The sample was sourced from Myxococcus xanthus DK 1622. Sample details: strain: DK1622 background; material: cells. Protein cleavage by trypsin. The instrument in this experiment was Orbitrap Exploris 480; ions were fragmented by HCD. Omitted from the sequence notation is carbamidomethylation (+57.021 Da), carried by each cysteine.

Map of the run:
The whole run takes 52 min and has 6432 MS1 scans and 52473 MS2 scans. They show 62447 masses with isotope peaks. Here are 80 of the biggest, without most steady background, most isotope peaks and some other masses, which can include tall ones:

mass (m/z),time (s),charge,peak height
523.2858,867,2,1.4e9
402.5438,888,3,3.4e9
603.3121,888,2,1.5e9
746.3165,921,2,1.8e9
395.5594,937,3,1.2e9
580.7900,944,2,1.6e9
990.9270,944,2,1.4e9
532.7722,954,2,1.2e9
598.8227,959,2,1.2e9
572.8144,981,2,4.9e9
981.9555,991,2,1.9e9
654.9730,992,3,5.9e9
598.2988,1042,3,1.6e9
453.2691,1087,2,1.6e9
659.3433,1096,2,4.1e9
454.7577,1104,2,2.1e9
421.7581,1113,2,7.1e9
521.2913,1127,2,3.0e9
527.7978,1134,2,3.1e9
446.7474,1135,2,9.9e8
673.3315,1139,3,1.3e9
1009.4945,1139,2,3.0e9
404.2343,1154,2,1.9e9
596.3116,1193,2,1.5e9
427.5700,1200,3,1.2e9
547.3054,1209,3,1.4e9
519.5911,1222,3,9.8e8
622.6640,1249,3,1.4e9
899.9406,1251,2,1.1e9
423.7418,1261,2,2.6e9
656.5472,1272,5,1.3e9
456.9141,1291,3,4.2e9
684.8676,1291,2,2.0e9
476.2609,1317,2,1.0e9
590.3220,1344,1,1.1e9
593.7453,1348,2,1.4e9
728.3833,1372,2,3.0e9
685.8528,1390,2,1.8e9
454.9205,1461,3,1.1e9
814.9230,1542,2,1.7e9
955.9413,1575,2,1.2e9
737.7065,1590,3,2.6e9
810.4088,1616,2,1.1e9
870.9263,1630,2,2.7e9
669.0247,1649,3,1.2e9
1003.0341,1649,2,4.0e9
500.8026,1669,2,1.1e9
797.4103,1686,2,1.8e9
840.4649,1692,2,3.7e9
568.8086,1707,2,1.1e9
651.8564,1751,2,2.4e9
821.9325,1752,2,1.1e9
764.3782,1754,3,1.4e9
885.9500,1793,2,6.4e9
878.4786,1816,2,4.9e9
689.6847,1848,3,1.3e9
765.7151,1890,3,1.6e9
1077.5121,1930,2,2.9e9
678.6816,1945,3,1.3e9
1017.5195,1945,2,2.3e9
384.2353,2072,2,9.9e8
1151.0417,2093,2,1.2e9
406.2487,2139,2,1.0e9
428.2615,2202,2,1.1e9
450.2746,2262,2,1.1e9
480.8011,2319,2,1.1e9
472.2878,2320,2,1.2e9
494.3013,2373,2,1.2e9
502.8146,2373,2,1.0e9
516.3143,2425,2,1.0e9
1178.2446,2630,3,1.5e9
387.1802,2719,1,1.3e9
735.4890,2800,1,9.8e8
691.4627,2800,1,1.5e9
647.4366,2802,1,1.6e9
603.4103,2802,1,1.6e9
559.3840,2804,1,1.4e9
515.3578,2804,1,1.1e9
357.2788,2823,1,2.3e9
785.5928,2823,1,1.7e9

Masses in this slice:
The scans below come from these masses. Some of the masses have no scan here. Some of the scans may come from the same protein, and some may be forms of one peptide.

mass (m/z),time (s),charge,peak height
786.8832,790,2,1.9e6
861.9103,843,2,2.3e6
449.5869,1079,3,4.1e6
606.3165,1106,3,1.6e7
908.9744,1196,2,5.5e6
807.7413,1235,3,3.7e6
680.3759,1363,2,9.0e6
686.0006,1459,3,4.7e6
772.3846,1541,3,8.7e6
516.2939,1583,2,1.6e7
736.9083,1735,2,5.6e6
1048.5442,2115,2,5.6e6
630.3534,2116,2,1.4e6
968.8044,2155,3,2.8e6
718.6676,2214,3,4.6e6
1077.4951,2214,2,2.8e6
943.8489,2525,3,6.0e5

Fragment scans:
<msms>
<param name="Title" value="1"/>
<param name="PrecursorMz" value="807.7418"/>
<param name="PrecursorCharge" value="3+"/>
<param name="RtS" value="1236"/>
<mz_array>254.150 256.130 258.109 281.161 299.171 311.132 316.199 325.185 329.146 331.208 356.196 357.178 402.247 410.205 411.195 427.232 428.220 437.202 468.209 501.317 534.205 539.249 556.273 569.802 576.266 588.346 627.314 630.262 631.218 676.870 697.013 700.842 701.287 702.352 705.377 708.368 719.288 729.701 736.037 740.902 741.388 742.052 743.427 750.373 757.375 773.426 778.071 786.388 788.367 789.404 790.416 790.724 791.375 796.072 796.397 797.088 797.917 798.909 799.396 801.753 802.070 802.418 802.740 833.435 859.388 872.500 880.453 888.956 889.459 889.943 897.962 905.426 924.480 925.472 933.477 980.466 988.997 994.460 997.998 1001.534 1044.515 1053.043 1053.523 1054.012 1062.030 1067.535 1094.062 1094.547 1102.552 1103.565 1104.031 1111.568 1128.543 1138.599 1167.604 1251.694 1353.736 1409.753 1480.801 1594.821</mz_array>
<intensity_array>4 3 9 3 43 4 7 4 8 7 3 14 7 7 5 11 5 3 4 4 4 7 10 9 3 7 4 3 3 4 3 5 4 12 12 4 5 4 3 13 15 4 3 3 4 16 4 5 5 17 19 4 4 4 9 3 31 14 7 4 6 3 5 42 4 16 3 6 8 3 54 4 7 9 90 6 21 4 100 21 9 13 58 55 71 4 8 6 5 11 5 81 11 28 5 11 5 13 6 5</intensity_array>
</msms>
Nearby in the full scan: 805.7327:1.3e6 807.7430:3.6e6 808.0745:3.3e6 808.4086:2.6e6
Possible identities: {"AQVQEAEANAGTLHEVNASVAGVR": "secure"}
Fragment assignments: 258.109 -> int(QE), 281.161 -> b3-H2O, 299.171 -> b3, 329.146 -> int(QEA), 331.208 -> y3, 356.196 -> int(QVQ), 357.178 -> int(VQE), 402.247 -> y4, 410.205 -> b4-NH3, 427.232 -> b4, 501.317 -> y5, 539.249 -> b5-NH3, 556.273 -> b5, 569.802 -> y11++, 588.346 -> y6, 627.314 -> b6, 676.870 -> y13++, 705.377 -> y14++, 740.902 -> y15++, 773.426 -> y8, 789.404 -> y16-NH3++, 797.917 -> y16++, 801.753 -> prec-H2O+++, 802.070 -> prec-NH3+++, 833.435 -> y17++, 872.500 -> y9, 888.956 -> y18-H2O++, 889.459 -> y18-NH3++, 897.962 -> y18++, 924.480 -> y19-H2O++, 933.477 -> y19++, 988.997 -> y20-H2O++, 994.460 -> b10-H2O, 997.998 -> y20++, 1001.534 -> y10, 1053.523 -> y21-NH3++, 1062.030 -> y21++, 1102.552 -> y22-H2O++, 1111.568 -> y22++, 1138.599 -> y11, 1251.694 -> y12, 1409.753 -> y14, 1480.801 -> y15, 1594.821 -> y16

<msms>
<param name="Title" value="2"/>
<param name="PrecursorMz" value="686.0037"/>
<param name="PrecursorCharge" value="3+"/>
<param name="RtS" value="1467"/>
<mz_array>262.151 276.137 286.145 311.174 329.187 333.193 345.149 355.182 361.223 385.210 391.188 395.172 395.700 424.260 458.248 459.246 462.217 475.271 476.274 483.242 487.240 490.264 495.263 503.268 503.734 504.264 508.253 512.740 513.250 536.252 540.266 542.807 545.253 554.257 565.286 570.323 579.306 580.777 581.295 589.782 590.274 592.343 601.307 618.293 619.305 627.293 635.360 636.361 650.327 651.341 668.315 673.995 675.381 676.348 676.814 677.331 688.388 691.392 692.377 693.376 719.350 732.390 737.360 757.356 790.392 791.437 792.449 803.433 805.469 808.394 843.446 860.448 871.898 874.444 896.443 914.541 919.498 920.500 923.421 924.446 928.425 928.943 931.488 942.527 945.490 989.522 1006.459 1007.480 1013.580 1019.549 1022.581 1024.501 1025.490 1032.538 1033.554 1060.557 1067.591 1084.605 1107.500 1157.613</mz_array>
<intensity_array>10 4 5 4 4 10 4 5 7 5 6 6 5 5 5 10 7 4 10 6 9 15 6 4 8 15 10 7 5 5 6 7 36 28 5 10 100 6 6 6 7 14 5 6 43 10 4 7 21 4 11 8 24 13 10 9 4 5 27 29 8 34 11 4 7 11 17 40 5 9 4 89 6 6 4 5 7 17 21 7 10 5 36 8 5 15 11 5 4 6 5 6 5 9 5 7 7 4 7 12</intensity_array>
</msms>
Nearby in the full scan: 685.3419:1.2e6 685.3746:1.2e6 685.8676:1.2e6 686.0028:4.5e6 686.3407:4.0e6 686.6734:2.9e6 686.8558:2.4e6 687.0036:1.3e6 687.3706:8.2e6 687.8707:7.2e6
Possible identities: {"DAAHLAASADTTAGALEEVSR": "secure"}
Fragment assignments: 262.151 -> y2, 361.223 -> y3, 395.172 -> b4, 395.700 -> b9-H2O++, 462.217 -> b10++, 490.264 -> y4, 503.734 -> b11-H2O++, 508.253 -> b5, 512.740 -> b11++, 554.257 -> b12-H2O++, 589.782 -> b13-H2O++, 618.293 -> b14-H2O++, 619.305 -> y5, 627.293 -> b14++, 650.327 -> b7, 719.350 -> b16++, 732.390 -> y6, 737.360 -> b8, 790.392 -> b9-H2O, 803.433 -> y7, 808.394 -> b9, 860.448 -> y8, 923.421 -> b10, 931.488 -> y9, 1006.459 -> b11-H2O, 1032.538 -> y10, 1107.500 -> b12-H2O

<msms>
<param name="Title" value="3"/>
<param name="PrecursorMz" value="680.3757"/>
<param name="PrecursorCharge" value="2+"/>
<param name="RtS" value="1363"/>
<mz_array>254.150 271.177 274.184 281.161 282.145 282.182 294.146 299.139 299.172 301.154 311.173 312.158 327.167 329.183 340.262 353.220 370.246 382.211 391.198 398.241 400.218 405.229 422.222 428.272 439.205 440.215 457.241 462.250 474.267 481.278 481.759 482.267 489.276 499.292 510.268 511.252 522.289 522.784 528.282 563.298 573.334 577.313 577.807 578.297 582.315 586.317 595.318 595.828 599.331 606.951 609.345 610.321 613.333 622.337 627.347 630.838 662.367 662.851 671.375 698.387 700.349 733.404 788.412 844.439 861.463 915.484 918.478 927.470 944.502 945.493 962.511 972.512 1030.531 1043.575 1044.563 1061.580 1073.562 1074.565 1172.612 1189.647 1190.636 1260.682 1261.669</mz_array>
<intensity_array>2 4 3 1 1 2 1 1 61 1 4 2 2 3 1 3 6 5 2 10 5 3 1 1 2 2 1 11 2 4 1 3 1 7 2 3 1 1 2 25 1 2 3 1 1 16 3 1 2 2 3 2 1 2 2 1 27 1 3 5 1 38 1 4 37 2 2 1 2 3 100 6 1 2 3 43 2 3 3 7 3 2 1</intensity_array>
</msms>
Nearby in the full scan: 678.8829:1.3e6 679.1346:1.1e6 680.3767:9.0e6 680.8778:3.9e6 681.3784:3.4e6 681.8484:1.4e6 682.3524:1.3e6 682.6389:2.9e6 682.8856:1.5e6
Possible identities: {"VAQVTQAVTGMVR": "secure"}
Fragment assignments: 271.177 -> a3, 274.184 -> y2, 281.161 -> b3-H2O, 282.145 -> b3-NH3, 299.172 -> b3, 301.154 -> int(TQA), 311.173 -> int(QVT-H2O), 329.183 -> int(QVT), 370.246 -> a4, 398.241 -> b4, 400.218 -> int(AQVT), 405.229 -> y3, 457.241 -> int(QVTQ), 462.250 -> y4, 481.278 -> b5-H2O, 481.759 -> y9++, 482.267 -> b5-NH3, 499.292 -> b5, 522.289 -> y10-H2O++, 522.784 -> y10-NH3++, 563.298 -> y5, 586.317 -> y11-H2O++, 595.318 -> y11++, 610.321 -> b6-NH3, 627.347 -> b6, 630.838 -> y12++, 662.367 -> y6, 671.375 -> prec-H2O++, 698.387 -> b7, 733.404 -> y7, 844.439 -> y8-NH3, 861.463 -> y8, 944.502 -> y9-H2O, 945.493 -> y9-NH3, 962.511 -> y9, 1043.575 -> y10-H2O, 1044.563 -> y10-NH3, 1061.580 -> y10, 1172.612 -> y11-NH3, 1189.647 -> y11, 1260.682 -> y12

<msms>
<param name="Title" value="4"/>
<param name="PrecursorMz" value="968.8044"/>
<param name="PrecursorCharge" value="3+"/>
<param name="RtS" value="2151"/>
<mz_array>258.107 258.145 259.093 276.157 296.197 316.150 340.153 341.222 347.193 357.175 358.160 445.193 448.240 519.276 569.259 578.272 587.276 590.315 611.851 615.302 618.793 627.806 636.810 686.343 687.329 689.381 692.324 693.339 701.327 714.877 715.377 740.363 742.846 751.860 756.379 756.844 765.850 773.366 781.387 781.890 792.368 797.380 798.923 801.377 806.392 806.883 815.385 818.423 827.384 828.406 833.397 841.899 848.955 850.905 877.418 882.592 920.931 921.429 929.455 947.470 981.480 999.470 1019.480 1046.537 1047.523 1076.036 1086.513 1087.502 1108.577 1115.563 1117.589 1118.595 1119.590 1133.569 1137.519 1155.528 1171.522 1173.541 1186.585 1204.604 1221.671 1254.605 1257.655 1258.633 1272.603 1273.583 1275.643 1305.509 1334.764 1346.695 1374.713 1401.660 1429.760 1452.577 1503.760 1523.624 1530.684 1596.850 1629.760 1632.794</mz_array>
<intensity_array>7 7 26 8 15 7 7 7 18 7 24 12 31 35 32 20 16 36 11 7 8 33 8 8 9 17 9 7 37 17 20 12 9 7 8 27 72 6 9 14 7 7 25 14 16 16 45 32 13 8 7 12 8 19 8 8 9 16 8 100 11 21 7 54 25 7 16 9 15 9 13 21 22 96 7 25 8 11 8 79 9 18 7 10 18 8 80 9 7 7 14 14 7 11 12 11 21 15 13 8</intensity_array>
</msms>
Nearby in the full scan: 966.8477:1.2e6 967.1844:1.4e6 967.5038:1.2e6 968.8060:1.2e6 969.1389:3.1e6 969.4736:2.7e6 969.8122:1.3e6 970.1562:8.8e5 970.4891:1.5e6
Possible identities: {"TLETHSASTASSVEEVAASVEEVAATAEK": "secure"}
Fragment assignments: 258.145 -> y2-H2O, 259.093 -> int(EE), 276.157 -> y2, 316.150 -> int(SVE), 340.153 -> int(VEE-H2O), 347.193 -> y3, 358.160 -> int(VEE), 445.193 -> int(SVEE), 448.240 -> y4, 519.276 -> y5, 578.272 -> b12-H2O++, 587.276 -> b12++, 590.315 -> y6, 627.806 -> b13-H2O++, 636.810 -> b13++, 689.381 -> y7, 692.324 -> b14-H2O++, 701.327 -> b14++, 740.363 -> b7, 756.844 -> b15-H2O++, 765.850 -> b15++, 806.392 -> b16-H2O++, 815.385 -> b16++, 818.423 -> y8, 827.384 -> b8, 841.899 -> b17-H2O++, 850.905 -> b17++, 877.418 -> b18-H2O++, 920.931 -> b19-H2O++, 921.429 -> b19-H2O++ 13C, 929.455 -> y9-H2O, 947.470 -> y9, 981.480 -> b10-H2O, 999.470 -> b10, 1046.537 -> y10, 1086.513 -> b11, 1115.563 -> y11-H2O, 1133.569 -> y11, 1155.528 -> b12-H2O, 1173.541 -> b12, 1186.585 -> y12-H2O, 1204.604 -> y12, 1254.605 -> b13-H2O, 1258.633 -> y13-NH3, 1272.603 -> b13, 1275.643 -> y13, 1374.713 -> y14, 1401.660 -> b14, 1503.760 -> y15, 1530.684 -> b15, 1629.760 -> b16, 1632.794 -> y16

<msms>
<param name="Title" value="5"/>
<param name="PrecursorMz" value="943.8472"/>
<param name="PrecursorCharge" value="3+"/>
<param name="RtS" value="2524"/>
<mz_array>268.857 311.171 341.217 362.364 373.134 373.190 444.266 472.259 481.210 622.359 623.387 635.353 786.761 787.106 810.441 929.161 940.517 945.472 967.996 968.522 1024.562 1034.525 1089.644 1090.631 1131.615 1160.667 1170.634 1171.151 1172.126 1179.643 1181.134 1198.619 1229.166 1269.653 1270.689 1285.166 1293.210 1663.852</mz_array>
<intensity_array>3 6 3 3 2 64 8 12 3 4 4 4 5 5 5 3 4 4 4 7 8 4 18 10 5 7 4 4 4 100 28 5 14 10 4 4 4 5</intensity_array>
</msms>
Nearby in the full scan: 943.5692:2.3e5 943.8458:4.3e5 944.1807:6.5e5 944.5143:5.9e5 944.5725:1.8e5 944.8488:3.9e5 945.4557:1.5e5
Possible identities: {"MLQVPNVLGTIDEMKAPGTLVFTVAGK": "probable"}
Fragment assignments: 311.171 -> int(VPN), 341.217 -> int(LQV), 373.190 -> b3, 444.266 -> a4, 472.259 -> b4, 622.359 -> y6, 1024.562 -> y20++, 1089.644 -> y11, 1160.667 -> y12, 1170.634 -> y23-H2O++, 1179.643 -> y23++, 1229.166 -> y24++, 1269.653 -> b24-NH3++, 1293.210 -> y25++, 1663.852 -> y16

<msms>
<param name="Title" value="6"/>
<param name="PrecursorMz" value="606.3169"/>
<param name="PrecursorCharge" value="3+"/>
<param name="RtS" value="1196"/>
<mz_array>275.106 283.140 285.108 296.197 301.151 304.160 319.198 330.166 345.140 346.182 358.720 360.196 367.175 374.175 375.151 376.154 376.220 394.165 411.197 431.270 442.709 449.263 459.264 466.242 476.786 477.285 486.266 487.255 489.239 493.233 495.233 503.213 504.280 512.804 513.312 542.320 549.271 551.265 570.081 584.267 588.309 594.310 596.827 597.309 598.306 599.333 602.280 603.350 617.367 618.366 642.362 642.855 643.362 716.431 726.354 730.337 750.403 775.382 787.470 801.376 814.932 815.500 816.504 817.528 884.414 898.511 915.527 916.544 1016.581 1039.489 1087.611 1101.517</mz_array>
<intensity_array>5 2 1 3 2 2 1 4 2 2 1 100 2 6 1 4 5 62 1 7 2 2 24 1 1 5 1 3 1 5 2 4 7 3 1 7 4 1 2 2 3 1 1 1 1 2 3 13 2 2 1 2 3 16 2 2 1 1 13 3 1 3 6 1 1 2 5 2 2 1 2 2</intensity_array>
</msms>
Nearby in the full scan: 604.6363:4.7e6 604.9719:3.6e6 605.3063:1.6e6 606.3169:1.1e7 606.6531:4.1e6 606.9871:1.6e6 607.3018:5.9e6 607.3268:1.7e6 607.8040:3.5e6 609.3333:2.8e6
Possible identities: {"ASSEQVQATQALVQGTAK": "secure"}
Fragment assignments: 283.140 -> int(QAT-H2O), 301.151 -> int(QAT), 319.198 -> y3, 345.140 -> int(SEQ), 358.720 -> y7++, 375.151 -> b4, 376.220 -> y4, 449.263 -> y9-H2O++, 486.266 -> y5-H2O, 487.255 -> y5-NH3, 503.213 -> b5, 504.280 -> y5, 584.267 -> b6-H2O, 599.333 -> y12-H2O++, 602.280 -> b6, 603.350 -> y6, 716.431 -> y7, 730.337 -> b7, 787.470 -> y8, 801.376 -> b8, 884.414 -> b9-H2O, 898.511 -> y9-NH3, 915.527 -> y9, 1016.581 -> y10, 1087.611 -> y11, 1101.517 -> b11

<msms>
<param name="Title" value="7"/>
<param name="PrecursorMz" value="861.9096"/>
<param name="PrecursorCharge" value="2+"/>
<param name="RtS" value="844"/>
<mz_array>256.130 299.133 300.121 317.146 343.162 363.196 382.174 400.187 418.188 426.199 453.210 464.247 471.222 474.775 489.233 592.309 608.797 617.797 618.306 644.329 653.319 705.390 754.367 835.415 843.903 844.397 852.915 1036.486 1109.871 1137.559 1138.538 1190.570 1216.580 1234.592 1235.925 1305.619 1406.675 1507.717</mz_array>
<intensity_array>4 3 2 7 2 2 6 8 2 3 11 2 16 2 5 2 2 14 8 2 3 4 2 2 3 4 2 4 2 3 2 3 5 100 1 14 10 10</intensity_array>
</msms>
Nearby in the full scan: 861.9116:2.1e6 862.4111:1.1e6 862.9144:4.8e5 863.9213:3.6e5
Possible identities: {"SQTTAPTTDDLQTSTR": "secure"}
Fragment assignments: 299.133 -> b3-H2O, 300.121 -> b3-NH3, 317.146 -> b3, 363.196 -> y3, 400.187 -> b4-H2O, 418.188 -> b4, 464.247 -> y4, 471.222 -> b5-H2O, 489.233 -> b5, 592.309 -> y5, 608.797 -> y11-H2O++, 617.797 -> y11++, 653.319 -> y12++, 705.390 -> y6, 754.367 -> y14++, 852.915 -> prec-H2O++, 1036.486 -> y9, 1137.559 -> y10, 1216.580 -> y11-H2O, 1234.592 -> y11, 1305.619 -> y12, 1406.675 -> y13, 1507.717 -> y14

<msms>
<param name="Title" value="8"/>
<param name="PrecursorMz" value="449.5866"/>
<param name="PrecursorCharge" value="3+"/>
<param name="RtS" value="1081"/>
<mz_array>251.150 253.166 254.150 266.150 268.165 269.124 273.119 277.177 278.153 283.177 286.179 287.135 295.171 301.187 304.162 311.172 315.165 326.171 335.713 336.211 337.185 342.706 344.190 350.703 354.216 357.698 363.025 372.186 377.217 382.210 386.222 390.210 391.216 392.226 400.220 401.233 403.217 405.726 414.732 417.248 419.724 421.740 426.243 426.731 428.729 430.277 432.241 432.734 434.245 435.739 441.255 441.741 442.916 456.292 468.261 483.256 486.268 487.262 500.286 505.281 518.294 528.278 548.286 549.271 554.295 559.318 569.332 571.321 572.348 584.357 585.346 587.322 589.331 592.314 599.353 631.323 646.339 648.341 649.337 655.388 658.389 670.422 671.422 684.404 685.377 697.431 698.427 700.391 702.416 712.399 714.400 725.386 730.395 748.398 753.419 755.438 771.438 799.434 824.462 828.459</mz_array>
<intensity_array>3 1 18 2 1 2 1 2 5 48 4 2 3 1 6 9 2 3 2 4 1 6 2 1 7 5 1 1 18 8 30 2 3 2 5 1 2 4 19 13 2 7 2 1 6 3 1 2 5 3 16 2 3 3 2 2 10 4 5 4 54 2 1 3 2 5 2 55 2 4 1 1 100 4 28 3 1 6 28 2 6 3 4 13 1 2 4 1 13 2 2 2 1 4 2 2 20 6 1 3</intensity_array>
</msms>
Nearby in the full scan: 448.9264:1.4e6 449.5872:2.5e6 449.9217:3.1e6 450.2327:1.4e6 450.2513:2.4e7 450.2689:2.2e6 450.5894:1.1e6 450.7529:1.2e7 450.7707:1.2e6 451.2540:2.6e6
Possible identities: {"IRESIVGSAGVMK": "secure"}
Fragment assignments: 253.166 -> b2-NH3, 278.153 -> y2, 377.217 -> y3, 382.210 -> b3-NH3, 421.740 -> b8++, 434.245 -> y4, 468.261 -> b4-H2O, 486.268 -> b4, 505.281 -> y5, 592.314 -> y6, 599.353 -> b5, 631.323 -> y7-H2O, 649.337 -> y7, 670.422 -> a6, 698.427 -> b6, 730.395 -> y8-H2O, 748.398 -> y8, 755.438 -> b7, 824.462 -> b8-H2O
Probable second peptide in the scan: GPQVTIER [z=2] - 304.162 -> y2, 417.248 -> y3, 483.256 -> b5, 518.294 -> y4, 725.386 -> b7

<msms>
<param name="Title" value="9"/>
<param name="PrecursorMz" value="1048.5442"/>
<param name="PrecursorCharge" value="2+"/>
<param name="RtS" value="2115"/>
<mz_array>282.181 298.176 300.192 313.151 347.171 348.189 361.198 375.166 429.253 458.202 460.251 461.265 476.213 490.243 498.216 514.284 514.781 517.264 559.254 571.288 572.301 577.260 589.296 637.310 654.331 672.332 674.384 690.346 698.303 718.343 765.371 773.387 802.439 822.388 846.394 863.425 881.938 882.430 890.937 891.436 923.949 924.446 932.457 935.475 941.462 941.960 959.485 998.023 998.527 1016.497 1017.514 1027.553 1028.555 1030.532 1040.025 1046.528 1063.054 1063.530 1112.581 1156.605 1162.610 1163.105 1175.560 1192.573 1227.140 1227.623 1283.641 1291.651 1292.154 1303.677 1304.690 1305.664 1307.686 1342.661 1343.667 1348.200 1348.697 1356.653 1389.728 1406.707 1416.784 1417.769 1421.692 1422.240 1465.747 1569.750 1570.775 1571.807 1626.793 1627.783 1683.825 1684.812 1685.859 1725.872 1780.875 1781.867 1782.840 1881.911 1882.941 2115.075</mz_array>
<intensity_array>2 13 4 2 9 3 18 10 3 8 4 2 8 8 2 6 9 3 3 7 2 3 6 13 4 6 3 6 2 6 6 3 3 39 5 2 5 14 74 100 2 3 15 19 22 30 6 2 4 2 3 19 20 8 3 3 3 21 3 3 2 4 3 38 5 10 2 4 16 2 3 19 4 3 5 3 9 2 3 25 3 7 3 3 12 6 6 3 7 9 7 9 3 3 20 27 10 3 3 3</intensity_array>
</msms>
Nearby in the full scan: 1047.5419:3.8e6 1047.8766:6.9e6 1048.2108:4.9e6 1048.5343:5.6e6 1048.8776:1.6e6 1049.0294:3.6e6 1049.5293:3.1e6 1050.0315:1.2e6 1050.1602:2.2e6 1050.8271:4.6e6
Possible identities: no reliable match
Seems to contain ions of: ITTPGGYTIEQLGQFEWR [z=2] - 361.198 -> y2, 490.243 -> y3, 637.310 -> y4, 690.346 -> b7, 765.371 -> y5, 822.388 -> y6, 935.475 -> y7, 1063.530 -> y8, 1192.573 -> y9, 1305.664 -> y10, 1406.707 -> y11, 1626.793 -> y13, 1780.875 -> y15, 1881.911 -> y16

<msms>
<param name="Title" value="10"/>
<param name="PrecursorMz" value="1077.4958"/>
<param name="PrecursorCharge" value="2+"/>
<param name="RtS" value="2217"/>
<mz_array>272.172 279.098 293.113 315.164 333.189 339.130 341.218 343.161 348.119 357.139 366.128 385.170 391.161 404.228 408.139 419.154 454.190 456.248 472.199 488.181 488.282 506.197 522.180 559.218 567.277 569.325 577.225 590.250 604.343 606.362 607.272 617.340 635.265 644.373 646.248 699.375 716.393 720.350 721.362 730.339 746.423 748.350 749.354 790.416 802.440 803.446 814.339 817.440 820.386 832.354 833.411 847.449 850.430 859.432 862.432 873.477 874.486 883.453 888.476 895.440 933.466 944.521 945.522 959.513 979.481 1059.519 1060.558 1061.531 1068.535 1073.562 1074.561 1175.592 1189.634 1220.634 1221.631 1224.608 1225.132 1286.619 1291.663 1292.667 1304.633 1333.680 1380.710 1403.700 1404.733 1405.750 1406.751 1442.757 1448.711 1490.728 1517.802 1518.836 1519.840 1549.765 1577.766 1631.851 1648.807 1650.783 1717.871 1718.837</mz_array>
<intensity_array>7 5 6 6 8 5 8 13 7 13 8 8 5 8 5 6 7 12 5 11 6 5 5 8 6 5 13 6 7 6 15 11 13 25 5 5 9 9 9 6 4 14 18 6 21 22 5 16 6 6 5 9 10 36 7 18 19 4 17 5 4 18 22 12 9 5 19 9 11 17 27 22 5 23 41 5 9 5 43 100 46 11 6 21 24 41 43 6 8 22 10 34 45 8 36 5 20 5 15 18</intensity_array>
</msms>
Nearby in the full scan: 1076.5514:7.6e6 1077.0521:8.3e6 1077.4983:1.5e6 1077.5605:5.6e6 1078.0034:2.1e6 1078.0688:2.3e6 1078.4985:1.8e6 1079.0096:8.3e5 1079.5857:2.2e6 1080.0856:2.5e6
Possible identities: {"DATSMASSVEDTAATVEELAR": "secure"}
Fragment assignments: 357.139 -> b4-H2O, 488.181 -> b5-H2O, 488.282 -> y4, 506.197 -> b5, 559.218 -> b6-H2O, 577.225 -> b6, 646.248 -> b7-H2O, 699.375 -> y6-NH3, 716.393 -> y6, 817.440 -> y7, 832.354 -> b9-H2O, 888.476 -> y8, 959.513 -> y9, 1060.558 -> y10, 1175.592 -> y11, 1286.619 -> y12-H2O, 1304.633 -> y12, 1403.700 -> y13, 1490.728 -> y14, 1577.766 -> y15, 1648.807 -> y16
Probable second peptide in the scan: YEDGGILIAFEAAGTPTTGLR [z=2] - 293.113 -> b2, 408.139 -> b3, 522.180 -> b5, 635.265 -> b6, 644.373 -> y6, 748.350 -> b7, 802.440 -> y8, 873.477 -> y9, 944.521 -> y10, 1073.562 -> y11, 1291.663 -> y13

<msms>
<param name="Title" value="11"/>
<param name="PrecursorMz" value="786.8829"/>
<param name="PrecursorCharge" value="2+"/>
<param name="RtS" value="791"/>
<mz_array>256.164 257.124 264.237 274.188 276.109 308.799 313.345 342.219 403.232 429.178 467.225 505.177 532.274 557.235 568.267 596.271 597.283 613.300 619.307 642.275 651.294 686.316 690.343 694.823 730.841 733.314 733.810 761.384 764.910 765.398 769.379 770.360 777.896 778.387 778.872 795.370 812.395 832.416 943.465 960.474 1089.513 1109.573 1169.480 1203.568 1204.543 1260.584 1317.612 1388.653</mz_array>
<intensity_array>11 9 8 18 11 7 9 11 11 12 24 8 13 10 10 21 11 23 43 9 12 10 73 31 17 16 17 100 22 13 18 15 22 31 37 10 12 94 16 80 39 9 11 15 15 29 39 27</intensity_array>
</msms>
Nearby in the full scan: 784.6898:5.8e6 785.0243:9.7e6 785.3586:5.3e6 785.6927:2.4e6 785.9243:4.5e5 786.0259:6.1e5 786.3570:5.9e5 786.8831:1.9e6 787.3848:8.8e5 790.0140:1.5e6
Possible identities: {"LAAGGNEQAAASEQ[+0.9840]VR": "secure"}
Fragment assignments: 256.164 -> b3, 257.124 -> int(AAGG), 274.188 -> y2, 403.232 -> y3, 429.178 -> int(GNEQ), 467.225 -> b6-NH3, 532.274 -> y4, 596.271 -> b7-NH3, 613.300 -> b7, 619.307 -> y5, 686.316 -> y14-NH3++, 690.343 -> y6, 694.823 -> y14++, 761.384 -> y7, 795.370 -> b9-NH3, 812.395 -> b9, 832.416 -> y8, 943.465 -> y9-NH3, 960.474 -> y9, 1089.513 -> y10, 1203.568 -> y11, 1260.584 -> y12, 1317.612 -> y13, 1388.653 -> y14

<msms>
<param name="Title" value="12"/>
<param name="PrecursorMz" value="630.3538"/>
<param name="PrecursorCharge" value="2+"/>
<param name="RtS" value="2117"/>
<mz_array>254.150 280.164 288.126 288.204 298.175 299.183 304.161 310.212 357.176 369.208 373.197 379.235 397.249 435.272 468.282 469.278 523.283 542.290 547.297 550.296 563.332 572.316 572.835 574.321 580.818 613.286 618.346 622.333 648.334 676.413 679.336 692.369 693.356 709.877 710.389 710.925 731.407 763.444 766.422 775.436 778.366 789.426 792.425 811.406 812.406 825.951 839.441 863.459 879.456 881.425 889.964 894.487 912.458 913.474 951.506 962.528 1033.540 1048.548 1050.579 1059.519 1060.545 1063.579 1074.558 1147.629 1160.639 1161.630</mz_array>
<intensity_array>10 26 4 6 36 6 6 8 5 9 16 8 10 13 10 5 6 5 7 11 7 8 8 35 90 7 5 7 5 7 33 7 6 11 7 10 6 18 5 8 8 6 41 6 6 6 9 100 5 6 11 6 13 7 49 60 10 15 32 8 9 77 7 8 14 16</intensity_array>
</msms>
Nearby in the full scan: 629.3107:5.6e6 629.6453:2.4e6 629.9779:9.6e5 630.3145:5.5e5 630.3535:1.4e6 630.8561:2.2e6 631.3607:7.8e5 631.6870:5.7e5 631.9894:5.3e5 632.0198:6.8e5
Possible identities: {"VPTVALEDFLR": "secure"}
Fragment assignments: 280.164 -> b3-H2O, 288.204 -> y2, 298.175 -> b3, 379.235 -> b4-H2O, 397.249 -> b4, 435.272 -> y3, 468.282 -> b5, 523.283 -> y9-H2O++, 550.296 -> y4, 572.316 -> y10-NH3++, 580.818 -> y10++, 679.336 -> y5, 792.425 -> y6, 863.459 -> y7, 962.528 -> y8, 1063.579 -> y9, 1160.639 -> y10

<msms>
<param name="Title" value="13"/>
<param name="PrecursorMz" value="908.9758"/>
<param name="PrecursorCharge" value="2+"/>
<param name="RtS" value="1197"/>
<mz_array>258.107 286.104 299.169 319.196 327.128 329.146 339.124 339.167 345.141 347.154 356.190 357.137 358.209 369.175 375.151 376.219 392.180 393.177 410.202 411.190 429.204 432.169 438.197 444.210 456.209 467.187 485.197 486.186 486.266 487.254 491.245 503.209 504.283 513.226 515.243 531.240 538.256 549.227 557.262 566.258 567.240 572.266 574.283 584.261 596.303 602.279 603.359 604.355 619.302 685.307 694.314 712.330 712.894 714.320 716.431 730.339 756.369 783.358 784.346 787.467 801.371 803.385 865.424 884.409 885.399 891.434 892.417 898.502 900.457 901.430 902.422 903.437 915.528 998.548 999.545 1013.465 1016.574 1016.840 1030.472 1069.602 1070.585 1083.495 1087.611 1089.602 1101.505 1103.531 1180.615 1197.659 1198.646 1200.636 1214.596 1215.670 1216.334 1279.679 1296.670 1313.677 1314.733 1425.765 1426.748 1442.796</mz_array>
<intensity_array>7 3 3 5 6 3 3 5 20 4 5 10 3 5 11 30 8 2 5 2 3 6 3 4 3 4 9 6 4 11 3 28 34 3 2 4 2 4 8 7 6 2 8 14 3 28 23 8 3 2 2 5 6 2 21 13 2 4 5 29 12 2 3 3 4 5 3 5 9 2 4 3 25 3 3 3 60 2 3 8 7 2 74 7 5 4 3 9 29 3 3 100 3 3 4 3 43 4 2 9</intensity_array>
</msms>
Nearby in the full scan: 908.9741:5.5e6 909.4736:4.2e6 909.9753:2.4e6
The same neutral mass as scan 6, in a different charge state and at about the same time. Shared peaks include scan 6's y3, y4, y5, y7, y8, y9, y10 and y11.
Possible identities: {"ASSEQVQATQALVQGTAK": "secure"}
Fragment assignments: 258.107 -> int(EQ), 299.169 -> int(VQA), 319.196 -> y3, 327.128 -> int(SEQ-H2O), 345.141 -> int(SEQ), 347.154 -> a4, 356.190 -> int(QVQ), 357.137 -> b4-H2O, 358.209 -> y4-H2O, 375.151 -> b4, 376.219 -> y4, 444.210 -> int(SEQV), 485.197 -> b5-H2O, 486.186 -> b5-NH3, 486.266 -> y5-H2O, 487.254 -> y5-NH3, 503.209 -> b5, 504.283 -> y5, 574.283 -> a6, 584.261 -> b6-H2O, 602.279 -> b6, 712.330 -> b7-H2O, 712.894 -> y14-H2O++, 716.431 -> y7, 730.339 -> b7, 783.358 -> b8-H2O, 784.346 -> b8-NH3, 787.467 -> y8, 801.371 -> b8, 884.409 -> b9-H2O, 885.399 -> b9-NH3, 898.502 -> y9-NH3, 900.457 -> prec-NH3++, 902.422 -> b9, 915.528 -> y9, 999.545 -> y10-NH3, 1013.465 -> b10-NH3, 1016.574 -> y10, 1030.472 -> b10, 1069.602 -> y11-H2O, 1070.585 -> y11-NH3, 1083.495 -> b11-H2O, 1087.611 -> y11, 1101.505 -> b11, 1197.659 -> y12-H2O, 1198.646 -> y12-NH3, 1214.596 -> b12, 1215.670 -> y12, 1313.677 -> b13, 1314.733 -> y13, 1425.765 -> y14-NH3, 1442.796 -> y14

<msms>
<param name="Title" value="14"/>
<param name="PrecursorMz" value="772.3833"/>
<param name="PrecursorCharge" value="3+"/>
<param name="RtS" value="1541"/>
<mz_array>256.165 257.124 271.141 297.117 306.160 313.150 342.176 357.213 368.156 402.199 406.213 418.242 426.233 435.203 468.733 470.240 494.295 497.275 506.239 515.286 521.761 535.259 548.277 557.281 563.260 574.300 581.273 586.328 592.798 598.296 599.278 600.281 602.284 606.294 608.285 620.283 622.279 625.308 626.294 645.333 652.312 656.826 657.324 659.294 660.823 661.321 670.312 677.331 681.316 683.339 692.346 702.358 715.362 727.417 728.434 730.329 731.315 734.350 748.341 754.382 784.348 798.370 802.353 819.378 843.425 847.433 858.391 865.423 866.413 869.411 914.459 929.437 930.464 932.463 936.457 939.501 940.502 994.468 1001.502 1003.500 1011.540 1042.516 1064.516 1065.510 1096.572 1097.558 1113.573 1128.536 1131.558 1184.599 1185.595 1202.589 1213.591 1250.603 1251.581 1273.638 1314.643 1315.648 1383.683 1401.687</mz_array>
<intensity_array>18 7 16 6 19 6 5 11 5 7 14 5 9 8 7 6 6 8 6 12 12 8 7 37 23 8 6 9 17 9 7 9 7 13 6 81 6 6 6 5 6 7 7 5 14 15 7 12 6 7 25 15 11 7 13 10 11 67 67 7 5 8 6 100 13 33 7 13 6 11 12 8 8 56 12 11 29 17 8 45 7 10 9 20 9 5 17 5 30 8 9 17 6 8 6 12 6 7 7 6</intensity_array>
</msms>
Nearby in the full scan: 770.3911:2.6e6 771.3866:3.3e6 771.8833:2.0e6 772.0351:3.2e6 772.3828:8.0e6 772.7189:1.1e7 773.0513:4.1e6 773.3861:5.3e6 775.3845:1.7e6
Possible identities: {"AIATSAAEQAQAAQALAQGGAEMR": "secure"}
Fragment assignments: 256.165 -> b3, 257.124 -> int(AQG), 271.141 -> int(AQA), 306.160 -> y2, 342.176 -> int(AQAA), 357.213 -> b4, 426.233 -> b5-H2O, 435.203 -> y3, 497.275 -> b6-H2O, 506.239 -> y4, 515.286 -> b6, 557.281 -> y11-H2O++, 563.260 -> y5, 592.798 -> y12-H2O++, 620.283 -> y6, 692.346 -> y14-H2O++, 715.362 -> b8, 730.329 -> y7-H2O, 731.315 -> y7-NH3, 748.341 -> y7, 802.353 -> y8-NH3, 819.378 -> y8, 843.425 -> b9, 865.423 -> y17++, 914.459 -> b10, 932.463 -> y9, 936.457 -> y19++, 1003.500 -> y10, 1042.516 -> b11, 1131.558 -> y11, 1184.599 -> b13, 1185.595 -> b13 13C, 1202.589 -> y12, 1273.638 -> y13, 1383.683 -> b15, 1401.687 -> y14

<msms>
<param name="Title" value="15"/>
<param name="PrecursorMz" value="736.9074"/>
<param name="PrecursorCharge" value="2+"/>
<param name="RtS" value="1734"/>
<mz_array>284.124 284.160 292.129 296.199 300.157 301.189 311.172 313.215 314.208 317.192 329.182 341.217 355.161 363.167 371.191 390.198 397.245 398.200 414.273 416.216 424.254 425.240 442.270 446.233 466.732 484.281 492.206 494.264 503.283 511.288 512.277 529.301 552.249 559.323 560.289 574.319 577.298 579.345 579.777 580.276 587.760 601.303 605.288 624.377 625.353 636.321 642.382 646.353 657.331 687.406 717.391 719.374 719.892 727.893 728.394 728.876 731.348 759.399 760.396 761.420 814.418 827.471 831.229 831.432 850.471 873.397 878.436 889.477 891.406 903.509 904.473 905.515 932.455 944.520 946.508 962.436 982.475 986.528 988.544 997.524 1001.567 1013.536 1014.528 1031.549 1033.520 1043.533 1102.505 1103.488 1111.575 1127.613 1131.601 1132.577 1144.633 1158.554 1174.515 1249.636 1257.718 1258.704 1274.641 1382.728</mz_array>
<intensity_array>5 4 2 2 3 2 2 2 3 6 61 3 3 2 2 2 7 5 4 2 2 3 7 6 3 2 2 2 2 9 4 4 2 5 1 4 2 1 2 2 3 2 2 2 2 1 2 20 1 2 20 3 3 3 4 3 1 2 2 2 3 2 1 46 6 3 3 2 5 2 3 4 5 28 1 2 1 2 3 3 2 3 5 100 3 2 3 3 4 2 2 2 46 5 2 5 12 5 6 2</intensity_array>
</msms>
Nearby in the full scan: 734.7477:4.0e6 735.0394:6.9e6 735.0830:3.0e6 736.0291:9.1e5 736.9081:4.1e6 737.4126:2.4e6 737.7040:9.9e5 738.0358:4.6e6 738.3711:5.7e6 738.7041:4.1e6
Possible identities: {"TNLLSLNASIEAAR": "secure"}
Fragment assignments: 296.199 -> int(LLS-H2O), 301.189 -> a3, 311.172 -> b3-H2O, 314.208 -> int(LLS), 317.192 -> y3, 329.182 -> b3, 341.217 -> int(NLL), 414.273 -> a4, 416.216 -> y8++, 424.254 -> b4-H2O, 425.240 -> b4-NH3, 442.270 -> b4, 446.233 -> y4, 511.288 -> b5-H2O, 512.277 -> b5-NH3, 529.301 -> b5, 559.323 -> y5, 624.377 -> b6-H2O, 625.353 -> b6-NH3, 642.382 -> b6, 646.353 -> y6, 717.391 -> y7, 727.893 -> prec-H2O++, 728.394 -> prec-NH3++, 814.418 -> y8-NH3, 827.471 -> b8, 831.432 -> y8, 944.520 -> y9, 1013.536 -> y10-H2O, 1014.528 -> y10-NH3, 1031.549 -> y10, 1127.613 -> y11-NH3, 1144.633 -> y11, 1257.718 -> y12

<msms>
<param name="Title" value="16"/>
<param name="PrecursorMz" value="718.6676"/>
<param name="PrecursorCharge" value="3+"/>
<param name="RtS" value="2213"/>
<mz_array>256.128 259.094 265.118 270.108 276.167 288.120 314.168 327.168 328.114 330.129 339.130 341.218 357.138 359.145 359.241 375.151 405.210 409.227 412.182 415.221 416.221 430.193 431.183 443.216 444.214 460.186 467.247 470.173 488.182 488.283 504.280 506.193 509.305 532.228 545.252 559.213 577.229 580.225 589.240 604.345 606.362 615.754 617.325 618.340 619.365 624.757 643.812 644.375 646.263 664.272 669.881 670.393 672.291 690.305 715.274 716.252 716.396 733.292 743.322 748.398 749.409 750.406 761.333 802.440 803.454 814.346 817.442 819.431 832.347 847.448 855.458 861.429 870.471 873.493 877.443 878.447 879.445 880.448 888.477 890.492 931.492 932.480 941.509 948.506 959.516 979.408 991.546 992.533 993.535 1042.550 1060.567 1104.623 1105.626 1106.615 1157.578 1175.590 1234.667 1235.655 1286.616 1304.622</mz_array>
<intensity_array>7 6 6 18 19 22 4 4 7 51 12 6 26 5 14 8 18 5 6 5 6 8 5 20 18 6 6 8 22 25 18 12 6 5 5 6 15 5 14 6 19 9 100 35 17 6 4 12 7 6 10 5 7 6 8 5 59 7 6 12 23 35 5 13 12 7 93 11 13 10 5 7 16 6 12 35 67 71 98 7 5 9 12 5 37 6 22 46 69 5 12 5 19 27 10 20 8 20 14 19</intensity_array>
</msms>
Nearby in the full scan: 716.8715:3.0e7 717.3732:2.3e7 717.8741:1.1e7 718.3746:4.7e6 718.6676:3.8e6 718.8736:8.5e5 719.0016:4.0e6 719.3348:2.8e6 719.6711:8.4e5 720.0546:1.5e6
The same neutral mass as scan 10, in a different charge state and at about the same time. Shared peaks include that scan's y4, y6, y7, y8, y9, y10, y11 and y12.
Possible identities: {"DATSMASSVEDTAATVEELAR": "secure"}
Fragment assignments: 259.094 -> int(EE), 270.108 -> b3-H2O, 288.120 -> b3, 357.138 -> b4-H2O, 359.241 -> y3, 375.151 -> b4, 409.227 -> y7++, 443.216 -> int(EELA), 488.182 -> b5-H2O, 488.283 -> y4, 506.193 -> b5, 559.213 -> b6-H2O, 577.229 -> b6, 617.325 -> y5, 643.812 -> y12-H2O++, 716.396 -> y6, 817.442 -> y7, 832.347 -> b9-H2O, 870.471 -> y8-H2O, 888.477 -> y8, 941.509 -> y9-H2O, 959.516 -> y9, 979.408 -> b10, 1042.550 -> y10-H2O, 1060.567 -> y10, 1157.578 -> y11-H2O, 1175.590 -> y11, 1286.616 -> y12-H2O, 1304.622 -> y12

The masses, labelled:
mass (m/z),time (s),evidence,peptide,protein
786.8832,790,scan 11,LAAGGNEQAAASEQ[+0.9840]VR,Methyl-accepting chemotaxis protein (Q1CWZ6)
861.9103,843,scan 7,SQTTAPTTDDLQTSTR,DUF1684 domain-containing protein (Q1CXL2)
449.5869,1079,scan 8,IRESIVGSAGVMK,Methyl-accepting chemotaxis protein (Q1CWZ6)
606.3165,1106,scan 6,ASSEQVQATQALVQGTAK,Methyl-accepting chemotaxis protein (Q1CWZ6)
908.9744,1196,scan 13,ASSEQVQATQALVQGTAK,Methyl-accepting chemotaxis protein (Q1CWZ6)
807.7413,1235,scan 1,AQVQEAEANAGTLHEVNASVAGVR,Methyl-accepting chemotaxis protein (Q1CWZ6)
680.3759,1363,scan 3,VAQVTQAVTGMVR,Methyl-accepting chemotaxis protein (Q1CWZ6)
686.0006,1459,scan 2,DAAHLAASADTTAGALEEVSR,Methyl-accepting chemotaxis protein (Q1CWZ6)
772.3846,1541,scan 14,AIATSAAEQAQAAQALAQGGAEMR,Methyl-accepting chemotaxis protein (Q1CWZ6)
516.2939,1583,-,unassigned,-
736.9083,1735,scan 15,TNLLSLNASIEAAR,Methyl-accepting chemotaxis protein (Q1CWZ6)
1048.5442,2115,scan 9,unassigned,-
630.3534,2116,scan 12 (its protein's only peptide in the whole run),VPTVALEDFLR,Shikimate kinase (Q1D6K5) (rests on one peptide)
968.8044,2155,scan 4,TLETHSASTASSVEEVAASVEEVAATAEK,Methyl-accepting chemotaxis protein (Q1CWZ6)
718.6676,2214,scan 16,DATSMASSVEDTAATVEELAR,Methyl-accepting chemotaxis protein (Q1CWZ6)
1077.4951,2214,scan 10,DATSMASSVEDTAATVEELAR,Methyl-accepting chemotaxis protein (Q1CWZ6)
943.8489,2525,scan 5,MLQVPNVLGTIDEMKAPGTLVFTVAGK,DUF1684 domain-containing protein (Q1CXL2)

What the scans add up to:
- Scans 1, 2, 3, 4, 6, 8, 10, 11, 13, 14, 15 and 16: 10 peptides of Methyl-accepting chemotaxis protein (MXAN_6962, Q1CWZ6). These scans cover residues 14-29, 62-85, 87-107, 179-191, 199-219, 230-258, 343-355, 378-391, 479-496 and 503-526 of its 821 residues.
- Scans 5 and 7: 2 peptides of DUF1684 domain-containing protein (MXAN_6744, Q1CXL2). These scans cover residues 22-37 and 187-213 of its 300 residues.